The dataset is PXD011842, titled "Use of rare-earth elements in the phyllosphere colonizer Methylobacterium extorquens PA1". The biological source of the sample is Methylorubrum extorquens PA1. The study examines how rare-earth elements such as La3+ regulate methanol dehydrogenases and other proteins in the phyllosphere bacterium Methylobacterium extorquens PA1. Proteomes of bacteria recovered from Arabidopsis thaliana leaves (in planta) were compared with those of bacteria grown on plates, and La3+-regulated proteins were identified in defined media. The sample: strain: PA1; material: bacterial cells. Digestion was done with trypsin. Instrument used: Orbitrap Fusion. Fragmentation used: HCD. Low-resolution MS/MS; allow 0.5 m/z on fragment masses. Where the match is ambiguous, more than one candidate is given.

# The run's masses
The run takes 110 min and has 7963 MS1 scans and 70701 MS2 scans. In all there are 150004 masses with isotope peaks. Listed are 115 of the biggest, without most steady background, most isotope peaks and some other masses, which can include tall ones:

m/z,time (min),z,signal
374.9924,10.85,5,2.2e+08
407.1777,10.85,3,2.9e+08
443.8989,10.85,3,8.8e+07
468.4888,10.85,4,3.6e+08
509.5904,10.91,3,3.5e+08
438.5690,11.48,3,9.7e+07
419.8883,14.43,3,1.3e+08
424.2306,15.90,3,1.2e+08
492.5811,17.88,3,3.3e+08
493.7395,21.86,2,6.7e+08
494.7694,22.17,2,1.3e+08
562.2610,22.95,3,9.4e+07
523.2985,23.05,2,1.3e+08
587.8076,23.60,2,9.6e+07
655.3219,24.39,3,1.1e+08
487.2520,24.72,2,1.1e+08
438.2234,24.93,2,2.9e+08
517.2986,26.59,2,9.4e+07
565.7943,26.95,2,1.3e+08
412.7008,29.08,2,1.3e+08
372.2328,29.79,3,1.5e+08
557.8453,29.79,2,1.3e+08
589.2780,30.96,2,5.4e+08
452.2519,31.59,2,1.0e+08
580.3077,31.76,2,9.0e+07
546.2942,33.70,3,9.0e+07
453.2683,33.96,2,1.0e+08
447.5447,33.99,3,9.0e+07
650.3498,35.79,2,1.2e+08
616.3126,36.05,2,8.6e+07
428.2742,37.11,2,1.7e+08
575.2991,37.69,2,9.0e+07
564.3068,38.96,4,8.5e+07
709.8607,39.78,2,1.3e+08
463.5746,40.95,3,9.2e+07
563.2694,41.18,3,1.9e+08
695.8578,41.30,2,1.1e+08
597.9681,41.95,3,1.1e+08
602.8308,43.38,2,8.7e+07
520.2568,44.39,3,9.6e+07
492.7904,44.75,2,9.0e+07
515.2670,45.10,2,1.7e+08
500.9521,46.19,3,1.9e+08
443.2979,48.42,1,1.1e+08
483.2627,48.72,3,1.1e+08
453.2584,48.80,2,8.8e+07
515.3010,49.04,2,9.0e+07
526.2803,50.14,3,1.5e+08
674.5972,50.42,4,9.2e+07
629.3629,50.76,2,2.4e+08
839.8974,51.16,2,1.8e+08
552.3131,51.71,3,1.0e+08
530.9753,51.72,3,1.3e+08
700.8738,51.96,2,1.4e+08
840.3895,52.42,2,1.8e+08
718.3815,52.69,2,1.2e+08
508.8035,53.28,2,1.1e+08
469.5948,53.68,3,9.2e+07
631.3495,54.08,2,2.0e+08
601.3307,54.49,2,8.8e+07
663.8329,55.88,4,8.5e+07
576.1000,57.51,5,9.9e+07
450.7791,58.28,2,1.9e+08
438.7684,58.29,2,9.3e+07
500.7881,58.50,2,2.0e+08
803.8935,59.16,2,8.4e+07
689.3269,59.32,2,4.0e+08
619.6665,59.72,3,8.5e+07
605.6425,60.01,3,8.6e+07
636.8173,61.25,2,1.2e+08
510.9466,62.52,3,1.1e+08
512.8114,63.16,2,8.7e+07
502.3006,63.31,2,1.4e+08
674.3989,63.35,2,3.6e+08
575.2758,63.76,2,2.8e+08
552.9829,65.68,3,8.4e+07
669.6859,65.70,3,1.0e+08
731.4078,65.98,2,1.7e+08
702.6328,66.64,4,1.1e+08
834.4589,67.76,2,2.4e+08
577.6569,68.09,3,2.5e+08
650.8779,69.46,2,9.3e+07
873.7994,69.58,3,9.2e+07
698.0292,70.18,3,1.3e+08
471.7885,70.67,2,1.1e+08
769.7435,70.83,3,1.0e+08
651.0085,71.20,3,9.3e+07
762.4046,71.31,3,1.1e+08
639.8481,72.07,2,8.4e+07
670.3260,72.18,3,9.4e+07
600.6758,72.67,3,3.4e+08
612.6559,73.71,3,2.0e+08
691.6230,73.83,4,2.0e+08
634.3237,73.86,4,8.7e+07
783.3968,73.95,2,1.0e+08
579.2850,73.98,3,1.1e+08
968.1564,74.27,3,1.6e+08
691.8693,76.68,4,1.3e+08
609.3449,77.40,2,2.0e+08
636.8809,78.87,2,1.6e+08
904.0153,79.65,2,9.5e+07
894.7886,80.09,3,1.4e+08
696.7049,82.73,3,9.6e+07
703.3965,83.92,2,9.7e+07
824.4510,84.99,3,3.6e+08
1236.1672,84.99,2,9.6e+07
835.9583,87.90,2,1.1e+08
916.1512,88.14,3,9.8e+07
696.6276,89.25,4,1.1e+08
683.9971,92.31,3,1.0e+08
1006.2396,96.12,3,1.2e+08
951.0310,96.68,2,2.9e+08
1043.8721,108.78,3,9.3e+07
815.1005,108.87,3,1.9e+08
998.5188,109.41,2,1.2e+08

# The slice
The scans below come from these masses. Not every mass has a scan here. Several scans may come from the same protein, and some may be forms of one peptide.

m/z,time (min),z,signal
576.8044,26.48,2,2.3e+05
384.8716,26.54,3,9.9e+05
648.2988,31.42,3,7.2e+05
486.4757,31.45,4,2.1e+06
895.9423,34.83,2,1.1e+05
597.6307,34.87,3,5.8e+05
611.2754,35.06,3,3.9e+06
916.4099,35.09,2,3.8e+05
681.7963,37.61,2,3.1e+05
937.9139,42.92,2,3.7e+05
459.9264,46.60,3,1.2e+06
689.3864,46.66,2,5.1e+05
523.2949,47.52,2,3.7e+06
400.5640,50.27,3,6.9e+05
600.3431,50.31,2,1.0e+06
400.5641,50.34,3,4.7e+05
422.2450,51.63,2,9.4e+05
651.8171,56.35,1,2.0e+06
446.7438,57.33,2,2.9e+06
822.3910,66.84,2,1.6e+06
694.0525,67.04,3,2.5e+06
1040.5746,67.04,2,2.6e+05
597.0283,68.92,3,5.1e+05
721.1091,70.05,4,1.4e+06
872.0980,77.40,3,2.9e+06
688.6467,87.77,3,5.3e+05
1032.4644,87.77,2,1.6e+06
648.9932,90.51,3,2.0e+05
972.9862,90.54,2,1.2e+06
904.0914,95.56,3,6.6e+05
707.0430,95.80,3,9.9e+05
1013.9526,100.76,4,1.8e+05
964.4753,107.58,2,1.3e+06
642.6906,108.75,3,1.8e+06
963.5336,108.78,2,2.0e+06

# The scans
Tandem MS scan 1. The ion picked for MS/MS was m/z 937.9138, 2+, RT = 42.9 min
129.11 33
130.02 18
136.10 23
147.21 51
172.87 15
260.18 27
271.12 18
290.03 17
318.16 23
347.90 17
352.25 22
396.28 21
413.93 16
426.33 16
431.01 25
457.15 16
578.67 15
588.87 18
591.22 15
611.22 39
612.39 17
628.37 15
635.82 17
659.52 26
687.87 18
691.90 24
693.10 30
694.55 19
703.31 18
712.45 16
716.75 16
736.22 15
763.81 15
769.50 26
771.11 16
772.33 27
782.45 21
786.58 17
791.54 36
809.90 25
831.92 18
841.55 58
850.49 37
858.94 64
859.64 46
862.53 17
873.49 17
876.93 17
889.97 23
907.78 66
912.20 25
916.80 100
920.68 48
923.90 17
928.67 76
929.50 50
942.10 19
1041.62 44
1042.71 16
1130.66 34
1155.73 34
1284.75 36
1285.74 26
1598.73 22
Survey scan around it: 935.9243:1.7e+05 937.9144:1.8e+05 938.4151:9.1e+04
Likeliest peptide: (+43.01)-DGTNC(+57.02)ENLSETHDVIK, likely
Source protein: Maltokinase (treS, A0A1S1P8L9, Methylorubrum extorquens), if the peptide is right
Assignments: 129.11 y1-H2O | 147.21 y1 | 260.18 y2 | 578.67 y10++ | 591.22 b5 | 694.55 y6-H2O | 703.31 b6-NH3 | 712.45 y6 | 771.11 y13-H2O++ | 841.55 y7 | 858.94 y15++ | 928.67 y8 | 1041.62 y9 | 1042.71 y9 M+1 | 1155.73 y10 | 1284.75 y11 | 1285.74 y11 M+1 | 1598.73 b14-NH3

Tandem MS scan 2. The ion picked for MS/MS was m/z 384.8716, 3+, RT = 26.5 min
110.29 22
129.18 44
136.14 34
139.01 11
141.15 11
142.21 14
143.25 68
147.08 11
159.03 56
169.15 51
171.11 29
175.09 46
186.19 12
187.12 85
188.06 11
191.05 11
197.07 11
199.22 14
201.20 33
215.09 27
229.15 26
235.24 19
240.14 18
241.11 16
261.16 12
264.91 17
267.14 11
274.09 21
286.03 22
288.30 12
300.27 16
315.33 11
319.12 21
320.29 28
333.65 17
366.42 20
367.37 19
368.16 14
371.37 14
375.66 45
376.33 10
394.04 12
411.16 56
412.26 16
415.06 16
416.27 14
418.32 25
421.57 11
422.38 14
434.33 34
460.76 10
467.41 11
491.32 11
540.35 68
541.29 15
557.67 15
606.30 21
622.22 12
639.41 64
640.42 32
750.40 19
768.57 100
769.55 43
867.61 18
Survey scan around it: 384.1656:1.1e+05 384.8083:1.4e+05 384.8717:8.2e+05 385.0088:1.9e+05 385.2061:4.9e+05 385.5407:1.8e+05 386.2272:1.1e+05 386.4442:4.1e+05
Likeliest peptide: VDAVEVEHVR, confident
Source protein: Putative protease (TK0001_2476, A0A2N9AP08, Methylorubrum extorquens)
Assignments: 175.09 y1 | 187.12 a2 | 197.07 b2-H2O | 215.09 b2 | 274.09 y2 | 286.03 b3 | 320.29 y5++ | 411.16 y3 | 412.26 y3 M+1 | 434.33 y7++ | 540.35 y4 | 541.29 y4 M+1 | 639.41 y5 | 640.42 y5 M+1 | 768.57 y6 | 769.55 y6 M+1 | 867.61 y7

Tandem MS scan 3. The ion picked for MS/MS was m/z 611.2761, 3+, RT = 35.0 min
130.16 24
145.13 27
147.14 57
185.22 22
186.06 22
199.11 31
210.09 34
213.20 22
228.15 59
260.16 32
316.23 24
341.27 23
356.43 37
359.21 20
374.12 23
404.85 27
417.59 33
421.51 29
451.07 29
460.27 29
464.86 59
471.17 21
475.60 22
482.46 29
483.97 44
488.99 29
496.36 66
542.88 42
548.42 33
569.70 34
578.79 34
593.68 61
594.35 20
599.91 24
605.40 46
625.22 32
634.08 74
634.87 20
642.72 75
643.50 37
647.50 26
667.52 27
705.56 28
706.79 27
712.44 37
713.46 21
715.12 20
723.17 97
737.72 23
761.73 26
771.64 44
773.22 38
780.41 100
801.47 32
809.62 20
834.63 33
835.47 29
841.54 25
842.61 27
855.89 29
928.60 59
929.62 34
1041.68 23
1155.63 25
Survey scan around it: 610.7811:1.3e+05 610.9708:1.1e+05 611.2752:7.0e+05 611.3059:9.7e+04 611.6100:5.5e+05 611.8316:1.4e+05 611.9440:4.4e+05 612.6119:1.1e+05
Likeliest peptide: DGTNC(+57.02)ENLSETHDVIK, confident
Source protein: Maltokinase (treS, A0A1S1P8L9, Methylorubrum extorquens)
Assignments: 130.16 y1-NH3 | 145.13 a2 | 147.14 y1 | 260.16 y2 | 341.27 y3-H2O | 359.21 y3 | 421.51 y7++ | 464.86 y8++ | 482.46 y12+++ | 496.36 b9++ | 548.42 b5 | 578.79 y10++ | 594.35 y5-NH3 | 605.40 precursor-H2O+++ | 642.72 y11++ | 712.44 y6 | 713.46 y6 M+1 | 723.17 y12++ | 737.72 b13++ | 841.54 y7 | 928.60 y8 | 929.62 y8 M+1 | 1041.68 y9 | 1155.63 y10

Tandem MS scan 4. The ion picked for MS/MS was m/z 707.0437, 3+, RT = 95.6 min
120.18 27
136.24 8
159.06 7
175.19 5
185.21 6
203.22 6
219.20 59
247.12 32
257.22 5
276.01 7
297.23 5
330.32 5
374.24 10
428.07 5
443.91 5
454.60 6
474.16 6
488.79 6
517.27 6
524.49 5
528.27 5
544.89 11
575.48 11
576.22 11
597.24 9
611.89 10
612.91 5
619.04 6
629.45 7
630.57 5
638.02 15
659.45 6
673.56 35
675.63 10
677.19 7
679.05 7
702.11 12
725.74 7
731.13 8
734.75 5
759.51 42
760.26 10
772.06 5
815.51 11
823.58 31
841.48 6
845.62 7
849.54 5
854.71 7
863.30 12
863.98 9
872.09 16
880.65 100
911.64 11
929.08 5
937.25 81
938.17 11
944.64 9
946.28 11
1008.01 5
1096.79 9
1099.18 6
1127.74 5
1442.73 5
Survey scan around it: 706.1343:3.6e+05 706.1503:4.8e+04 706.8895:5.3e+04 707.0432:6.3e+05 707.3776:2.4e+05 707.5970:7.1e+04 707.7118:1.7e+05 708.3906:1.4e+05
Likeliest peptide: FVLNQGDAWTLMLEGLRR, confident
Source protein: Maltokinase (treS, A0A1S1P8L9, Methylorubrum extorquens)
Assignments: 120.18 Imm-F | 159.06 Imm-W | 175.19 y1 | 219.20 a2 | 247.12 b2 | 474.16 b4 | 544.89 y9++ | 638.02 y10++ | 659.45 b6 | 673.56 y11++ | 731.13 y12++ | 759.51 y13++ | 823.58 y14++ | 880.65 y15++ | 937.25 y16++ | 1442.73 y12-H2O

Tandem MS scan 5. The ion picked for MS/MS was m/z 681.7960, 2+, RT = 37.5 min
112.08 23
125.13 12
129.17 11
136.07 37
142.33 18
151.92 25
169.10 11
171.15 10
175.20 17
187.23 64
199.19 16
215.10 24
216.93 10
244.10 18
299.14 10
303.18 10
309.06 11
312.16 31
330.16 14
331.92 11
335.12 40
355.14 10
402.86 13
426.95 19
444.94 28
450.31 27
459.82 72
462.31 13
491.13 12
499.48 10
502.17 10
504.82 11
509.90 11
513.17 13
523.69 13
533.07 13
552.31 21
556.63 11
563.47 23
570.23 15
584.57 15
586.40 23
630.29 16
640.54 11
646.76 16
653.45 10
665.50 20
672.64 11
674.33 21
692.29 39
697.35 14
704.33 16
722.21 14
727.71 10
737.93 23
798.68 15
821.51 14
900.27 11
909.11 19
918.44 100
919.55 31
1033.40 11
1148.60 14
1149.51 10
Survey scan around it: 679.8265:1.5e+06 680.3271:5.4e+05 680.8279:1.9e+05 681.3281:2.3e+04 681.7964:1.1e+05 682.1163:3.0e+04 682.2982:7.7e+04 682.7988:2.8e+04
Likeliest peptide: LTDDPEEIDC(+57.02)R, confident
Source protein: Alkylphosphonate uptake protein (yjdM, A0A2N9AT52, Methylorubrum extorquens)
Assignments: 175.20 y1 | 187.23 a2 | 215.10 b2 | 312.16 b3-H2O | 330.16 b3 | 335.12 y2 | 450.31 y3 | 459.82 y7++ | 563.47 y4 | 674.33 y5-H2O | 692.29 y5 | 821.51 y6 | 918.44 y7 | 919.55 y7 M+1 | 1033.40 y8 | 1148.60 y9 | 1149.51 y9 M+1

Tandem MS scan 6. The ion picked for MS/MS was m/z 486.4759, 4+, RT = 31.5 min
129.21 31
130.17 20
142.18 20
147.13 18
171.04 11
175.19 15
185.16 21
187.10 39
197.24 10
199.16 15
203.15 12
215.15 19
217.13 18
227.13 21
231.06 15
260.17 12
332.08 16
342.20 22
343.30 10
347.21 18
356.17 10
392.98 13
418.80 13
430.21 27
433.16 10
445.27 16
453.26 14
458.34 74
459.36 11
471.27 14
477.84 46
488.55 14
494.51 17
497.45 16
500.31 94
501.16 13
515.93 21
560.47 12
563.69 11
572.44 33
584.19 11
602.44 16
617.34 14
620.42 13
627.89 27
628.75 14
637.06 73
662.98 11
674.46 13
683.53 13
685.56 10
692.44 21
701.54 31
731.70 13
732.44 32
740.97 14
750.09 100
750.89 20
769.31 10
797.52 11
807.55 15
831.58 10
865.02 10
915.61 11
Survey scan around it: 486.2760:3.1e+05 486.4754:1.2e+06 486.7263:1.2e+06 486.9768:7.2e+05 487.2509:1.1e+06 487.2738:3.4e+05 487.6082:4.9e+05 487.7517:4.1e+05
Likeliest peptide: LTDDPEEIDC(+57.02)RHDSIK, confident
Source protein: Alkylphosphonate uptake protein (yjdM, A0A2N9AT52, Methylorubrum extorquens)
Assignments: 129.21 y1-H2O | 147.13 y1 | 187.10 a2 | 215.15 b2 | 260.17 y2 | 347.21 y3 | 445.27 b4 or y4-NH3 | 458.34 y7++ | 500.31 y12+++ | 515.93 y8++ | 572.44 y9++ | 637.06 y10++ | 701.54 y11++ | 732.44 b12-H2O++ | 750.09 y12++ | 807.55 y13++ | 865.02 y14++ | 915.61 y15++ or y7

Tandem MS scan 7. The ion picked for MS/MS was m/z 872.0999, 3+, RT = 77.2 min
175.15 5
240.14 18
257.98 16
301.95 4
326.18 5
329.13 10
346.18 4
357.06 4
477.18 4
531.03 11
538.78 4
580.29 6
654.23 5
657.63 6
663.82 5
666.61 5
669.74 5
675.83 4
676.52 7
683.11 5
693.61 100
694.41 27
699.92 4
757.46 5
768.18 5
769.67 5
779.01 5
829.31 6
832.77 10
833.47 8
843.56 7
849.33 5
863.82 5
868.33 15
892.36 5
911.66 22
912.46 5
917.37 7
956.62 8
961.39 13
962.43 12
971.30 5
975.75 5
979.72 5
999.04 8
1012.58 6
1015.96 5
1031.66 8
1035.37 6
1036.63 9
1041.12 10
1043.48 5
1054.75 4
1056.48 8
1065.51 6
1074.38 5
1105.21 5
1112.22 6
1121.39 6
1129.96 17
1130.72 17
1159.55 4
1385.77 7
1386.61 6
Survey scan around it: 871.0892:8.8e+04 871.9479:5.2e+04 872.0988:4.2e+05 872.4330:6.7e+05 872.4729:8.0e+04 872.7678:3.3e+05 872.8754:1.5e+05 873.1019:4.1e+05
Likeliest peptide: GSLVFSTTSAYDPEVPFEAADVRR, confident
Source protein: Maltokinase (treS, A0A1S1P8L9, Methylorubrum extorquens)
Assignments: 175.15 y1 | 240.14 b3-H2O | 257.98 b3 | 329.13 a4 | 357.06 b4 | 531.03 y9++ | 580.29 y10++ | 663.82 b13++ | 693.61 y12++ | 832.77 y14++ | 868.33 y15++ | 911.66 y16++ | 1012.58 y18++ | 1043.48 y9-NH3 | 1056.48 y19++ | 1129.96 y20++ | 1159.55 y10 | 1385.77 y12 | 1386.61 y12 M+1

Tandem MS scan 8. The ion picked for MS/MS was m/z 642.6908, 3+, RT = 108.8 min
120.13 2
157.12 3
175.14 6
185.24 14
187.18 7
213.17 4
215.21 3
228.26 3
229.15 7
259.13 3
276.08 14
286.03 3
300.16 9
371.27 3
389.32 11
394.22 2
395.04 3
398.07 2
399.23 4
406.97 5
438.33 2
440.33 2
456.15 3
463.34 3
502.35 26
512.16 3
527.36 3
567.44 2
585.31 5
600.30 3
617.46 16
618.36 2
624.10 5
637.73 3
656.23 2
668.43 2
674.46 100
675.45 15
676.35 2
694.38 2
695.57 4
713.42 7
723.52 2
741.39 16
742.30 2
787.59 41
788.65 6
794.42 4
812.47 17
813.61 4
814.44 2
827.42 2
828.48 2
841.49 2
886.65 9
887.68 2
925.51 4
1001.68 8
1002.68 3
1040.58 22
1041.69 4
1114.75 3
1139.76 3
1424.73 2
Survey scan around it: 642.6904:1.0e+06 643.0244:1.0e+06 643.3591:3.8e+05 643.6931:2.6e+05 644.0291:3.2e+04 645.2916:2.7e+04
Likeliest peptide: VLGEDAGVALDVLGDILTR, confident
Source protein: Putative protease (TK0001_2476, A0A2N9AP08, Methylorubrum extorquens)
Assignments: 157.12 y1-H2O | 175.14 y1 | 185.24 a2 | 213.17 b2 | 276.08 y2 | 389.32 y3 | 399.23 b4 | 406.97 b9++ | 463.34 b10++ | 502.35 y4 | 585.31 b6 | 617.46 y5 | 618.36 y5 M+1 | 674.46 y6 | 675.45 y6 M+1 | 741.39 b8 | 742.30 b8 M+1 | 787.59 y7 | 788.65 y7 M+1 | 794.42 b9-H2O | 812.47 b9 | 813.61 b9 M+1 | 886.65 y8 | 887.68 y8 M+1 | 925.51 b10 | 1001.68 y9 | 1002.68 y9 M+1 | 1040.58 b11 | 1041.69 b11 M+1 | 1114.75 y10 | 1139.76 b12 | 1424.73 b15

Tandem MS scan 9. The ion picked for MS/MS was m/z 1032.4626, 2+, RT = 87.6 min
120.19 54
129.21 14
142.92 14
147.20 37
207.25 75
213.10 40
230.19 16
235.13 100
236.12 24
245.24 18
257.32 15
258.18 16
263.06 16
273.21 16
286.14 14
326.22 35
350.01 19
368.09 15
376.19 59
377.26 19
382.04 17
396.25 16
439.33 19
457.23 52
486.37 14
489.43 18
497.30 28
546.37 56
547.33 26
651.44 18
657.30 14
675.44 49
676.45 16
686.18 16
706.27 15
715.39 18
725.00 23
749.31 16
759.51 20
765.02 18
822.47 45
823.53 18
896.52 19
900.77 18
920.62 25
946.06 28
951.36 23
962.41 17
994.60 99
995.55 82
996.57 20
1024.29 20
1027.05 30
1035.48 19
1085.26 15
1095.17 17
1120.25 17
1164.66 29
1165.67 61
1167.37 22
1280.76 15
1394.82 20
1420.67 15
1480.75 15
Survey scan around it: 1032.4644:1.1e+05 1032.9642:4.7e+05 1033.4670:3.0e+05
Likeliest peptide: SFFDSSNDGIGDFEGLTQK, confident
Source protein: Maltokinase (treS, A0A1S1P8L9, Methylorubrum extorquens)
Assignments: 120.19 Imm-F | 129.21 y1-H2O | 147.20 y1 | 207.25 a2 | 235.13 b2 | 257.32 y2-H2O | 258.18 y2-NH3 | 376.19 y3 | 377.26 y3 M+1 | 489.43 y4 | 497.30 b4 | 546.37 y5 | 547.33 y5 M+1 | 675.44 y6 | 676.45 y6 M+1 | 822.47 y7 | 823.53 y7 M+1 | 994.60 y9 | 1164.66 y11 | 1480.75 y14

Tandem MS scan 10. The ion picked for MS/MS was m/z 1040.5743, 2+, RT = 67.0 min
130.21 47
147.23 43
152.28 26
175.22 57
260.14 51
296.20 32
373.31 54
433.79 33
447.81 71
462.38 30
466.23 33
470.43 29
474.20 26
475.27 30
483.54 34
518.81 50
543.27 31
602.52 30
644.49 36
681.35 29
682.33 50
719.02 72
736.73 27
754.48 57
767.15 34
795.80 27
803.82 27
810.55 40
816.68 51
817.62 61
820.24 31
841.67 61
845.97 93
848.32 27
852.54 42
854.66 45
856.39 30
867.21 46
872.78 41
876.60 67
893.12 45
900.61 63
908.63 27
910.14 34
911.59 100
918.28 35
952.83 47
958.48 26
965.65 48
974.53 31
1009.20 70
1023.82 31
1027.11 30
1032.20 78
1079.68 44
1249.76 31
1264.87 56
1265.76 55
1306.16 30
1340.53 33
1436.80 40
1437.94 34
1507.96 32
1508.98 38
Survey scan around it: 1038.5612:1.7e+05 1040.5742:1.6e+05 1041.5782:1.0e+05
Likeliest peptide: APVRDAAGNILADGDAVTLIK, confident
Source protein: Alkylphosphonate uptake protein (yjdM, A0A2N9AT52, Methylorubrum extorquens)
Assignments: 147.23 y1 | 152.28 b2-NH3 | 260.14 y2 | 373.31 y3 | 474.20 y4 | 644.49 y6 | 681.35 b7 | 816.68 y8 | 852.54 b9 | 965.65 b10 | 1264.87 b13 | 1265.76 b13 M+1 | 1436.80 b15 | 1437.94 b15 M+1 | 1507.96 b16 | 1508.98 b16 M+1

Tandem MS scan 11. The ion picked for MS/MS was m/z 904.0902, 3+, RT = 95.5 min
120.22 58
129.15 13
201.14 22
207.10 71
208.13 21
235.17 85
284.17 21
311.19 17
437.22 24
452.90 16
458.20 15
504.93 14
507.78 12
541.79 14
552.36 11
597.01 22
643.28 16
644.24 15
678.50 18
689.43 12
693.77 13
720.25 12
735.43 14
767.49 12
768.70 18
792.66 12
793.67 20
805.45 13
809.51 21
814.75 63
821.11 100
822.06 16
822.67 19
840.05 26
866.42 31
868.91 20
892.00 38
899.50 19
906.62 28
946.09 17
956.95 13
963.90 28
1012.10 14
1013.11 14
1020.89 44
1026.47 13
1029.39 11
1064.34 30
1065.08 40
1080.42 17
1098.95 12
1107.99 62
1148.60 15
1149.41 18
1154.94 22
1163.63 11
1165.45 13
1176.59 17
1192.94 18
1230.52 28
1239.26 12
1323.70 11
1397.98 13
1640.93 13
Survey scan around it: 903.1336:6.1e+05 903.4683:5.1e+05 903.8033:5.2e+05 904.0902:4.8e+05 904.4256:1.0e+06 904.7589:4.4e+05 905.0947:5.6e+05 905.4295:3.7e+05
Against scan 9, this peptide measures about 646.34 Da heavier. Shared peaks include scan 9's b2. Moved by the same mass: that scan's y1 to 793.67 (y6 here), y5 to 1192.94 (y10 here), y9 to 1640.93 (y14 here).
Likeliest peptide: SFFDSSNDGIGDFEGLTQKLDYVR, confident
Source protein: Maltokinase (treS, A0A1S1P8L9, Methylorubrum extorquens)
Assignments: 120.22 Imm-F | 207.10 a2 | 235.17 b2 | 437.22 y3 | 552.36 y4 | 597.01 y10++ | 767.49 b7-H2O | 792.66 y13++ | 793.67 y6 | 821.11 y14++ | 963.90 y17++ | 1020.89 y18++ | 1064.34 y19++ | 1080.42 b20++ | 1107.99 y20++ | 1165.45 y21++ | 1192.94 y10 | 1640.93 y14

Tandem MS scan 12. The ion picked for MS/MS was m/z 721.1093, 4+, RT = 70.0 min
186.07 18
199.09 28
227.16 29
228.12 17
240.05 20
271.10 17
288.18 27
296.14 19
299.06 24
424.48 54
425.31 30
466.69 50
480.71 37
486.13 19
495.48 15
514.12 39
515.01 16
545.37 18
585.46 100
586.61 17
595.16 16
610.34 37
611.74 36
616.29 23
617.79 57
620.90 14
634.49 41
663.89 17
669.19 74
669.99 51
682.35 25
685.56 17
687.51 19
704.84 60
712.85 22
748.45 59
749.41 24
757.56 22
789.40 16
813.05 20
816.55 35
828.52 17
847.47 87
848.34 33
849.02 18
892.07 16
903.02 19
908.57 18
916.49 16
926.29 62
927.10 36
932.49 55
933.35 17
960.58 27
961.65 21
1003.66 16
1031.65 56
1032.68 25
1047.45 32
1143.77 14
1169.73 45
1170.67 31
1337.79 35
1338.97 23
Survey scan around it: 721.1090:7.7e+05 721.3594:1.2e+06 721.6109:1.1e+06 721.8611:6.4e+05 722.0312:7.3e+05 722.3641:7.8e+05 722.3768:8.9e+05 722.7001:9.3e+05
Likeliest peptide: RDFETVVLAPESEAPAPEDAFNAHLR, confident
Source protein: Maltokinase (treS, A0A1S1P8L9, Methylorubrum extorquens)
Assignments: 288.18 y2 | 424.48 b7++ | 425.31 y3 | 585.46 y16+++ or y10++ | 610.34 y5 | 617.79 y17+++ | 704.84 y13++ | 748.45 b6 | 749.41 b6 M+1 | 757.56 y6 | 828.52 y7 | 847.47 b7 | 848.34 b7 M+1 | 926.29 y17++ | 960.58 b8 | 1003.66 a9 | 1031.65 b9 | 1032.68 b9 M+1 | 1169.73 y10 | 1170.67 y10 M+1 | 1337.79 y12 | 1338.97 y12 M+1

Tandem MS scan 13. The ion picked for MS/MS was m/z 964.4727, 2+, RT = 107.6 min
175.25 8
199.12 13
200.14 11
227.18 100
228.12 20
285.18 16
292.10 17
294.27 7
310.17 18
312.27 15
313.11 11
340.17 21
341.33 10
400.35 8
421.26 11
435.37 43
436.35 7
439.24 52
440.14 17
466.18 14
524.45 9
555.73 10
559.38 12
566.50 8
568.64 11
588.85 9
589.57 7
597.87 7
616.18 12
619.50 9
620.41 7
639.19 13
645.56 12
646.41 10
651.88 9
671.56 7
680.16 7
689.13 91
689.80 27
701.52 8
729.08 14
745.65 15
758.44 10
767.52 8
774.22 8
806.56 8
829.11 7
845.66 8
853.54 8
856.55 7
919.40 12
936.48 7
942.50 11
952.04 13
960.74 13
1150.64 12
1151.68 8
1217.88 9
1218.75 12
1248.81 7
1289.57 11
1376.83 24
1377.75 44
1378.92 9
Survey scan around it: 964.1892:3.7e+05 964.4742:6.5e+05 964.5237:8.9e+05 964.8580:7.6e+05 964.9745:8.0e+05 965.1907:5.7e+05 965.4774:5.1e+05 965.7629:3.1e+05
Likeliest peptide: (-17.03)-QTPEIPEGC(+57.02)QWAIFLR, probable
Source protein: Maltokinase (treS, A0A1S1P8L9, Methylorubrum extorquens)
Assignments: 175.25 y1 | 292.10 b3-H2O | 310.17 b3 | 421.26 b4-H2O | 435.37 y3 | 436.35 y3 M+1 | 439.24 b4 | 440.14 b4 M+1 | 619.50 y5 | 689.13 y11++ | 745.65 y12++ | 1150.64 y9 | 1151.68 y9 M+1 | 1376.83 y11

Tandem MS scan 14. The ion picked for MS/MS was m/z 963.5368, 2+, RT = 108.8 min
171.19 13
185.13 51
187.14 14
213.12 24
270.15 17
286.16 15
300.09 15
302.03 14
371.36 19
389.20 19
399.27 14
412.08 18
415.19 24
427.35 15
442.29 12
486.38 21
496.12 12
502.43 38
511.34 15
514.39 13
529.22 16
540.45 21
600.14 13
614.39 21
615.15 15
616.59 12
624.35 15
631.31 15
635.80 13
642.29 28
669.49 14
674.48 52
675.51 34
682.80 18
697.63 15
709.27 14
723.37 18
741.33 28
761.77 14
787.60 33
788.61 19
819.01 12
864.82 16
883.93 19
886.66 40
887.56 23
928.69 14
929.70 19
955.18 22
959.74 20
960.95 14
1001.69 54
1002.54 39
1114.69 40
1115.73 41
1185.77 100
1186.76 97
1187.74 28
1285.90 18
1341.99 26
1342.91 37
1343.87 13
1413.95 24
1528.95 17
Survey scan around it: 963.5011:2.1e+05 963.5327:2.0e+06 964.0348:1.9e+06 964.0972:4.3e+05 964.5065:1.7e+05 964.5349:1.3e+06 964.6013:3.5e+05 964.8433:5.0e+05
The same neutral mass as scan 8, at another charge and at about the same time. The peaks in common include scan 8's b8, y3, y4, y6, y7, y8, y9 and y10.
Likeliest peptide: VLGEDAGVALDVLGDILTR, probable
Source protein: Putative protease (TK0001_2476, A0A2N9AP08, Methylorubrum extorquens)
Assignments: 185.13 a2 | 213.12 b2 | 270.15 b3 | 371.36 a4 or y3-H2O | 389.20 y3 | 399.27 b4 | 486.38 a5 | 502.43 y4 | 514.39 b5 | 614.39 a7 | 624.35 b7-H2O | 642.29 b7 | 674.48 y6 | 723.37 b8-H2O | 741.33 b8 | 787.60 y7 | 788.61 y7 M+1 | 886.66 y8 | 887.56 y8 M+1 | 1001.69 y9 | 1002.54 y9 M+1 | 1114.69 y10 | 1185.77 y11 | 1341.99 y13

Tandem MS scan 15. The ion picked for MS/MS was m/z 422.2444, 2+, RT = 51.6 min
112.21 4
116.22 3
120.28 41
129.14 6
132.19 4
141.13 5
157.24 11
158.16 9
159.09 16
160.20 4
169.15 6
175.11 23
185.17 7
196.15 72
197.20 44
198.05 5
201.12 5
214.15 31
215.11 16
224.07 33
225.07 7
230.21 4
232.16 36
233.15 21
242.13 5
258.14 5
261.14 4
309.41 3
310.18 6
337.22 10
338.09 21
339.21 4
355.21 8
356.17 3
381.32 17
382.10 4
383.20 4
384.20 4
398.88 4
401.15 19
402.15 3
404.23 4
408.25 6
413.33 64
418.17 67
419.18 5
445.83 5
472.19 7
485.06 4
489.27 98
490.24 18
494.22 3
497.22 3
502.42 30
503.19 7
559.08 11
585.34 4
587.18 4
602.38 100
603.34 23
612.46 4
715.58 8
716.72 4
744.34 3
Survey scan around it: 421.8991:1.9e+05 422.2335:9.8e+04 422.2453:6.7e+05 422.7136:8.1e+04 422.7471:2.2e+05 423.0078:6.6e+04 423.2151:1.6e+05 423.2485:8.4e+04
Likeliest peptide: QLLAWGR, confident
Source protein: Putative protease (TK0001_2476, A0A2N9AP08, Methylorubrum extorquens)
Assignments: 159.09 Imm-W | 175.11 y1 | 214.15 a2 or y2-H2O | 224.07 b2-H2O | 232.16 y2 | 242.13 b2 | 337.22 b3-H2O | 338.09 b3-NH3 | 355.21 b3 | 401.15 y3-NH3 | 402.15 y3-NH3 M+1 | 408.25 b4-H2O | 413.33 precursor-H2O++ | 418.17 y3 | 419.18 y3 M+1 | 472.19 y4-NH3 | 489.27 y4 | 490.24 y4 M+1 | 585.34 y5-NH3 | 602.38 y5 | 603.34 y5 M+1 | 612.46 b5 | 715.58 y6 | 716.72 y6 M+1

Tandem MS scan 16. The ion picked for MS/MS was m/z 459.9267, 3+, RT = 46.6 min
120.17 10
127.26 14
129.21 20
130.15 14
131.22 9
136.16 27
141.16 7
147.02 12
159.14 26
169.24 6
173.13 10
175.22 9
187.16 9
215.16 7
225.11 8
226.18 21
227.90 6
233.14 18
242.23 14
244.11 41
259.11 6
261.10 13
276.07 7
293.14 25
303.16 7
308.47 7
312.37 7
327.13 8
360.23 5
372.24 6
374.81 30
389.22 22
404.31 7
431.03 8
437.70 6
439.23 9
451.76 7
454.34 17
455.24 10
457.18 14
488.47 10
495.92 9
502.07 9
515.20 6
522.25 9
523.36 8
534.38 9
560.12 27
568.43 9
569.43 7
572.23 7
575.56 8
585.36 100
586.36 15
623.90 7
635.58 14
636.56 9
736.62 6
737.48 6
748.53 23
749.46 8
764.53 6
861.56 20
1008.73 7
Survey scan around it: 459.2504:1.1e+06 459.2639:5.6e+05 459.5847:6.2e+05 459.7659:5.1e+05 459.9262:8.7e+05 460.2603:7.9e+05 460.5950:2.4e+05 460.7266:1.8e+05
Likeliest peptide: GAIQFLYPANRK, confident
Source protein: Maltokinase (treS, A0A1S1P8L9, Methylorubrum extorquens)
Assignments: 120.17 Imm-F | 129.21 b2 or y1-H2O | 136.16 Imm-Y | 147.02 y1 | 242.23 b3 | 303.16 y2 | 374.81 y6++ | 454.34 precursor-H2O+++ | 488.47 y4 | 568.43 y5-NH3 | 585.36 y5 | 586.36 y5 M+1 | 748.53 y6 | 749.46 y6 M+1 | 861.56 y7 | 1008.73 y8

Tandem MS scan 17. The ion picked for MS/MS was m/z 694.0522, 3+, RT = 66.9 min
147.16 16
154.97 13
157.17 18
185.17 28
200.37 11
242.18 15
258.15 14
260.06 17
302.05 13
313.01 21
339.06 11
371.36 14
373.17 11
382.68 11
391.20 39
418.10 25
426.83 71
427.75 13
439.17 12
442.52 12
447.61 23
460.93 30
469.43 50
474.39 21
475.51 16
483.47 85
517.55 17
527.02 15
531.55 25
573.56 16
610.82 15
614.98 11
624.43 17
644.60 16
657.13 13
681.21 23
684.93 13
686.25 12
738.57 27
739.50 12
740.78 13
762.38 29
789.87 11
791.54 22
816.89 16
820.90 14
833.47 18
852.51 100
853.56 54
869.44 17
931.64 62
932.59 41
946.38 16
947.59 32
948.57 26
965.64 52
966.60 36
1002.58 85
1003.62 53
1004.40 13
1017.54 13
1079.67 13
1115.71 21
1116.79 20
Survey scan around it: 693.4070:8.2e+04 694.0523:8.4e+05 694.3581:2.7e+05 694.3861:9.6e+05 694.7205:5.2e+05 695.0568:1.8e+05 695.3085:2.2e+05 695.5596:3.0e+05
The same neutral mass as scan 10, at another charge and at about the same time. Recurring here: scan 10's b9, b10, y1, y3, y4 and y6.
Likeliest peptide: APVRDAAGNILADGDAVTLIK, confident
Source protein: Alkylphosphonate uptake protein (yjdM, A0A2N9AT52, Methylorubrum extorquens)
Assignments: 147.16 y1 | 242.18 y2-H2O | 373.17 y3 | 426.83 b9++ | 474.39 y4 | 483.47 b10++ | 573.56 y5 | 614.98 y12++ | 644.60 y6 | 738.57 b8 | 739.50 b8 M+1 | 852.51 b9 | 853.56 b9 M+1 | 931.64 y9 | 932.59 y9 M+1 | 947.59 b10-H2O or y19-H2O++ | 965.64 b10 | 966.60 b10 M+1 | 1002.58 y10 | 1003.62 y10 M+1 | 1115.71 y11

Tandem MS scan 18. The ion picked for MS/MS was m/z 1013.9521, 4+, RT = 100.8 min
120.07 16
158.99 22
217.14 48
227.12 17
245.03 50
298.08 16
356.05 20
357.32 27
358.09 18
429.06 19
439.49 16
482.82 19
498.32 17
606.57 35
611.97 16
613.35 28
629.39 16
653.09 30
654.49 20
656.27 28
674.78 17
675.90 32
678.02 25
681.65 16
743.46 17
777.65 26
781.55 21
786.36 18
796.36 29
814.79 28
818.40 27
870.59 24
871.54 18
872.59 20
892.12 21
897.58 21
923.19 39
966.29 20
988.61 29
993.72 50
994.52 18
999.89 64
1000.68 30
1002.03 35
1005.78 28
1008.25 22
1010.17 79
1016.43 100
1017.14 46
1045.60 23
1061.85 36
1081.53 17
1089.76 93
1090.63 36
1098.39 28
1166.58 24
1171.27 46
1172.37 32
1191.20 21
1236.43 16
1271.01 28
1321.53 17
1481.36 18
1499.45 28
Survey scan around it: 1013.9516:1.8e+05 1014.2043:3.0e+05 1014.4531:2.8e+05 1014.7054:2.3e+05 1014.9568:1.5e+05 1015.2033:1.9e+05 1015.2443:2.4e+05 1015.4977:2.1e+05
Likeliest peptide: MLLAEANQWPEETAQYFGEGDEC(+57.02)HMAFHFPLMPR, probable
Source protein: Maltokinase (treS, A0A1S1P8L9, Methylorubrum extorquens)
Assignments: 120.07 Imm-F | 158.99 Imm-W | 217.14 a2 | 227.12 b2-H2O | 245.03 b2 | 429.06 b4 | 498.32 y4-H2O | 613.35 y5 | 629.39 b6 | 678.02 y17+++ | 743.46 b7 | 897.58 y7 | 923.19 y15++ | 999.89 y25+++ | 1016.43 y17++ | 1061.85 y26+++ | 1089.76 y18++ | 1171.27 y19++ | 1191.20 b21++ | 1271.01 y21++ | 1321.53 y22++

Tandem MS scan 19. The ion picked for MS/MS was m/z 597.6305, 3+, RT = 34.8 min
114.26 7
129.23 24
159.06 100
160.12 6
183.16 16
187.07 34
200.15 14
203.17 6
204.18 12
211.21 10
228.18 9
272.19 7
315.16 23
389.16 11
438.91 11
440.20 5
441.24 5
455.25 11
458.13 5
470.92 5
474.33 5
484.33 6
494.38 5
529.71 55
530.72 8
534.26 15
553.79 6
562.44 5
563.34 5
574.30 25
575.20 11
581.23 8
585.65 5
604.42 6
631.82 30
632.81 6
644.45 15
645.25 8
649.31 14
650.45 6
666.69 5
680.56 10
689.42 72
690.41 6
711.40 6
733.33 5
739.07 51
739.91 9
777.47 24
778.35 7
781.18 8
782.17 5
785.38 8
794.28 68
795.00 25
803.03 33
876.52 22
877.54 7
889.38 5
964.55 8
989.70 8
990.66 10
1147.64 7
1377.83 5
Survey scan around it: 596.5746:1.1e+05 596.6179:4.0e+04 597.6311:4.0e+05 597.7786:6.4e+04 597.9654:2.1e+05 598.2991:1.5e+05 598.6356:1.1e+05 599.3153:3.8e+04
Likeliest peptide: SVQVDDSAIVKDGSGEGK, confident
Source protein: Maltokinase (treS, A0A1S1P8L9, Methylorubrum extorquens)
Assignments: 129.23 y1-H2O | 159.06 a2 | 187.07 b2 | 204.18 y2 | 315.16 b3 | 389.16 y8++ | 438.91 y9++ | 534.26 y6 | 574.30 y12++ | 631.82 y13++ | 644.45 b6 | 645.25 b6 M+1 | 649.31 y7 | 650.45 y7 M+1 | 680.56 y14-H2O++ | 689.42 y14++ | 739.07 y15++ | 777.47 y8 | 778.35 y8 M+1 | 785.38 b8-NH3 or b16-H2O++ | 794.28 b16++ | 803.03 y16++ | 876.52 y9 | 877.54 y9 M+1 | 989.70 y10 | 1147.64 y12 | 1377.83 y14

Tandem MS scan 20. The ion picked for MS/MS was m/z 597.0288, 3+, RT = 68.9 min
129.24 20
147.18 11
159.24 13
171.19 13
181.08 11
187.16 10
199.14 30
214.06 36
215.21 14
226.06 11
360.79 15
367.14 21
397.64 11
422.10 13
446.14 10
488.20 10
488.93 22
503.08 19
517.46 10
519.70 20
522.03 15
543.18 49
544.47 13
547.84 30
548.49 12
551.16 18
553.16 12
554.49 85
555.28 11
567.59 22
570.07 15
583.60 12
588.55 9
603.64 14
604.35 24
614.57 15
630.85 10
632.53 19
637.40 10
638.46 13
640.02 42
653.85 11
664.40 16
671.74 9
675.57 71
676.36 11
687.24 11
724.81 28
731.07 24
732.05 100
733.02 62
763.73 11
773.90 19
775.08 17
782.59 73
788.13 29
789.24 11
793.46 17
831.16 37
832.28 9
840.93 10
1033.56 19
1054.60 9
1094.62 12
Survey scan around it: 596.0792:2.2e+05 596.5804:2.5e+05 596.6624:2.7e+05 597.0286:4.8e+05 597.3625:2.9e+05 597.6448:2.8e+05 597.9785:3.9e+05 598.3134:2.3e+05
Likeliest peptide: GAPTLAAIGPVKGLPSLAR, confident
Source protein: Putative protease (TK0001_2476, A0A2N9AP08, Methylorubrum extorquens)
Assignments: 129.24 b2 | 226.06 b3 | 446.14 y4 | 519.70 y10++ | 543.18 y5 | 547.84 y11++ | 554.49 y17+++ | 567.59 b13++ | 604.35 y12++ | 638.46 y6-H2O | 640.02 y13++ | 675.57 y14++ | 732.05 y15++ | 782.59 y16++ | 831.16 y17++ | 1094.62 y11

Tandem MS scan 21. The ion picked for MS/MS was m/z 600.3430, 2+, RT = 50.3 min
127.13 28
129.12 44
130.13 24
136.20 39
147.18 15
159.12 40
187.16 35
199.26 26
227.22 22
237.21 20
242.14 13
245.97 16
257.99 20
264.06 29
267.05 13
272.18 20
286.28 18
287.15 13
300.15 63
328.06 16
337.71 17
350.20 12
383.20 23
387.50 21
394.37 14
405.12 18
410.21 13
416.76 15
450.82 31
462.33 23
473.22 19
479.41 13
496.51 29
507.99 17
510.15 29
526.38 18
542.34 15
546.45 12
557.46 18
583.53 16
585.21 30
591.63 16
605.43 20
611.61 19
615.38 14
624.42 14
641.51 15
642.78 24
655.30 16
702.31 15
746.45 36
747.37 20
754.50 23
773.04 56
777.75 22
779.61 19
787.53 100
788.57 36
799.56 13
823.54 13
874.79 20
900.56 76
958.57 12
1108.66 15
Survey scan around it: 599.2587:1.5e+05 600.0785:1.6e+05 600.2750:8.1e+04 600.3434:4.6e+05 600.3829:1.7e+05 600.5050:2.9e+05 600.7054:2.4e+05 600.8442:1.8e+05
Likeliest peptide: DAIIYQIHVK, confident
Source protein: Maltokinase (treS, A0A1S1P8L9, Methylorubrum extorquens)
Assignments: 129.12 y1-H2O | 136.20 Imm-Y | 147.18 y1 | 159.12 a2 | 187.16 b2 | 272.18 a3 | 300.15 b3 | 383.20 y3 | 394.37 y6++ | 450.82 y7++ | 496.51 y4 | 591.63 precursor-H2O++ | 624.42 y5 | 787.53 y6 | 788.57 y6 M+1 | 799.56 b7-H2O | 900.56 y7

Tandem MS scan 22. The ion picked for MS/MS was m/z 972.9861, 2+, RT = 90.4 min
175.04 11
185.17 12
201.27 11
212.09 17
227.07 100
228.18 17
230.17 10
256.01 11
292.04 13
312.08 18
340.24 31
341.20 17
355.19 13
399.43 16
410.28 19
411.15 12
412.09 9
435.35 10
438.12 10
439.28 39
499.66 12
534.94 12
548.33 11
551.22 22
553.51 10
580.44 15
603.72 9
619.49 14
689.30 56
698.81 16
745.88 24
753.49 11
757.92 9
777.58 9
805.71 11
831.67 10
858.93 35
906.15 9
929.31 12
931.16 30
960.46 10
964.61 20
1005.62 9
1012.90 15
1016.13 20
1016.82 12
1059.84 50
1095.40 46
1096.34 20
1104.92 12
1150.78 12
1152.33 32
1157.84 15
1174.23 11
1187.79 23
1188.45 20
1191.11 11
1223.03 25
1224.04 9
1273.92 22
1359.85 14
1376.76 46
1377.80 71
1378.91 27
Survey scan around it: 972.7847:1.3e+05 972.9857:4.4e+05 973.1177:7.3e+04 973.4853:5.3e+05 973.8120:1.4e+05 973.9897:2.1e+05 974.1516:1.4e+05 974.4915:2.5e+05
Compared with scan 13, this peptide measures about 17.03 Da heavier. The peaks in common include scan 13's y1, y3, y5, y9, y11 and y11++.
Likeliest peptide: QTPEIPEGC(+57.02)QWAIFLR, confident
Source protein: Maltokinase (treS, A0A1S1P8L9, Methylorubrum extorquens)
Assignments: 175.04 y1 | 212.09 b2-H2O | 230.17 b2 | 435.35 y3 | 438.12 b4-H2O | 439.28 b4-NH3 | 548.33 y4 | 551.22 b5-H2O | 619.49 y5 | 689.30 y11++ | 805.71 y6 | 1150.78 y9 | 1376.76 y11

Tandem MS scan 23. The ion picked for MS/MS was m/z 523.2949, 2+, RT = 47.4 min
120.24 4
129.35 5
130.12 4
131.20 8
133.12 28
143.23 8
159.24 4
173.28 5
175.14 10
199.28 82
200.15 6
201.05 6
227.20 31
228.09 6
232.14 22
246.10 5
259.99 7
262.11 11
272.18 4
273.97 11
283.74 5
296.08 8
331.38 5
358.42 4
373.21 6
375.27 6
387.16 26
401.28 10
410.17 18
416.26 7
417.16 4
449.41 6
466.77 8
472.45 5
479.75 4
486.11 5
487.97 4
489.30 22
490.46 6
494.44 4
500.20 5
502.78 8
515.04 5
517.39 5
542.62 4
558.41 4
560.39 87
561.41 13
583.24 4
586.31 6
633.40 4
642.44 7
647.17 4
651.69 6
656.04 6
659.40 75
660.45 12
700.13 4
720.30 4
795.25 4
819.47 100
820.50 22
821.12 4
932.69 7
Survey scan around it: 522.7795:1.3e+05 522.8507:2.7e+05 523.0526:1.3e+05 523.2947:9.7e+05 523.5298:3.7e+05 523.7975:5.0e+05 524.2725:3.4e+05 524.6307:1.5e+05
Likeliest peptide: ILC(+57.02)VANLSR, confident
Source protein: Maltokinase (treS, A0A1S1P8L9, Methylorubrum extorquens)
Assignments: 175.14 y1 | 199.28 a2 | 227.20 b2 | 262.11 y2 | 375.27 y3 | 387.16 b3 | 401.28 y7-H2O++ | 410.17 y7++ | 466.77 y8++ | 489.30 y4 | 490.46 y4 M+1 | 560.39 y5 | 561.41 y5 M+1 | 642.44 y6-NH3 | 659.40 y6 | 660.45 y6 M+1 | 819.47 y7 | 820.50 y7 M+1

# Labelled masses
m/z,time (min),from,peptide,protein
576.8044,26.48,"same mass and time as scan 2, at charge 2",VDAVEVEHVR,Putative protease (A0A2N9AP08)
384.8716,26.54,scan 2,VDAVEVEHVR,Putative protease (A0A2N9AP08)
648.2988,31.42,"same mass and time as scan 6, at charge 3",LTDDPEEIDC(+57.02)RHDSIK,yjdM
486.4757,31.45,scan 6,LTDDPEEIDC(+57.02)RHDSIK,yjdM
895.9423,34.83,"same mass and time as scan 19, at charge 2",SVQVDDSAIVKDGSGEGK,treS
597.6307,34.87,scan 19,SVQVDDSAIVKDGSGEGK,treS
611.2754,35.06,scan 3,DGTNC(+57.02)ENLSETHDVIK,treS
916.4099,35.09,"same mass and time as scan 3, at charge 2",DGTNC(+57.02)ENLSETHDVIK,treS
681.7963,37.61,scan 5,LTDDPEEIDC(+57.02)R,yjdM
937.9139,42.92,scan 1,(+43.01)-DGTNC(+57.02)ENLSETHDVIK (uncertain),"treS, if the peptide is right"
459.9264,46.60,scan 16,GAIQFLYPANRK,treS
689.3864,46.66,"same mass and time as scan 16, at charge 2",GAIQFLYPANRK,treS
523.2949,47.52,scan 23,ILC(+57.02)VANLSR,treS
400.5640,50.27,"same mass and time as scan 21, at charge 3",DAIIYQIHVK,treS
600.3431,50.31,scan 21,DAIIYQIHVK,treS
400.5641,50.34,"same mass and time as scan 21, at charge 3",DAIIYQIHVK,treS
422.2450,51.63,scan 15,QLLAWGR,Putative protease (A0A2N9AP08)
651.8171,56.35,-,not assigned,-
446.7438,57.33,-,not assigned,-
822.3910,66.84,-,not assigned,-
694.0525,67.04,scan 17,APVRDAAGNILADGDAVTLIK,yjdM
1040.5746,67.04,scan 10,APVRDAAGNILADGDAVTLIK,yjdM
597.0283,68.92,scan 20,GAPTLAAIGPVKGLPSLAR,Putative protease (A0A2N9AP08)
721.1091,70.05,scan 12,RDFETVVLAPESEAPAPEDAFNAHLR,treS
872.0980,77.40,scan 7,GSLVFSTTSAYDPEVPFEAADVRR,treS
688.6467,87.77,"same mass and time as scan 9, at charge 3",SFFDSSNDGIGDFEGLTQK,treS
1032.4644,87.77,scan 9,SFFDSSNDGIGDFEGLTQK,treS
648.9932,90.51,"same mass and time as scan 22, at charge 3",QTPEIPEGC(+57.02)QWAIFLR,treS
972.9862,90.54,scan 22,QTPEIPEGC(+57.02)QWAIFLR,treS
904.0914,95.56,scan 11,SFFDSSNDGIGDFEGLTQKLDYVR,treS
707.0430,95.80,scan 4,FVLNQGDAWTLMLEGLRR,treS
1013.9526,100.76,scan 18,MLLAEANQWPEETAQYFGEGDEC(+57.02)HMAFHFPLMPR,treS
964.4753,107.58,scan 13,(-17.03)-QTPEIPEGC(+57.02)QWAIFLR,treS
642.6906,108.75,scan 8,VLGEDAGVALDVLGDILTR,Putative protease (A0A2N9AP08)
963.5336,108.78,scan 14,VLGEDAGVALDVLGDILTR,Putative protease (A0A2N9AP08)

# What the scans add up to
- Scans 2, 8, 14, 15 and 20: 4 peptides of Putative protease (TK0001_2476, A0A2N9AP08, Methylorubrum extorquens). These scans cover residues 102-120, 370-376, 387-396 and 405-423 of its 431 residues.
- Scans 3, 4, 7, 9, 11, 12, 13, 16, 18, 19, 21, 22 and 23: 12 peptides of Maltokinase (treS, A0A1S1P8L9, Methylorubrum extorquens). These scans cover residues 12-45, 214-229, 243-276, 295-310, 464-475, 488-496, 606-623, 701-724 and 796-838 of its 1088 residues. Scan 1 may belong here too.
- Scans 5, 6, 10 and 17: 3 peptides of Alkylphosphonate uptake protein (yjdM, A0A2N9AT52, Methylorubrum extorquens). These scans cover residues 31-51 and 73-88 of its 100 residues.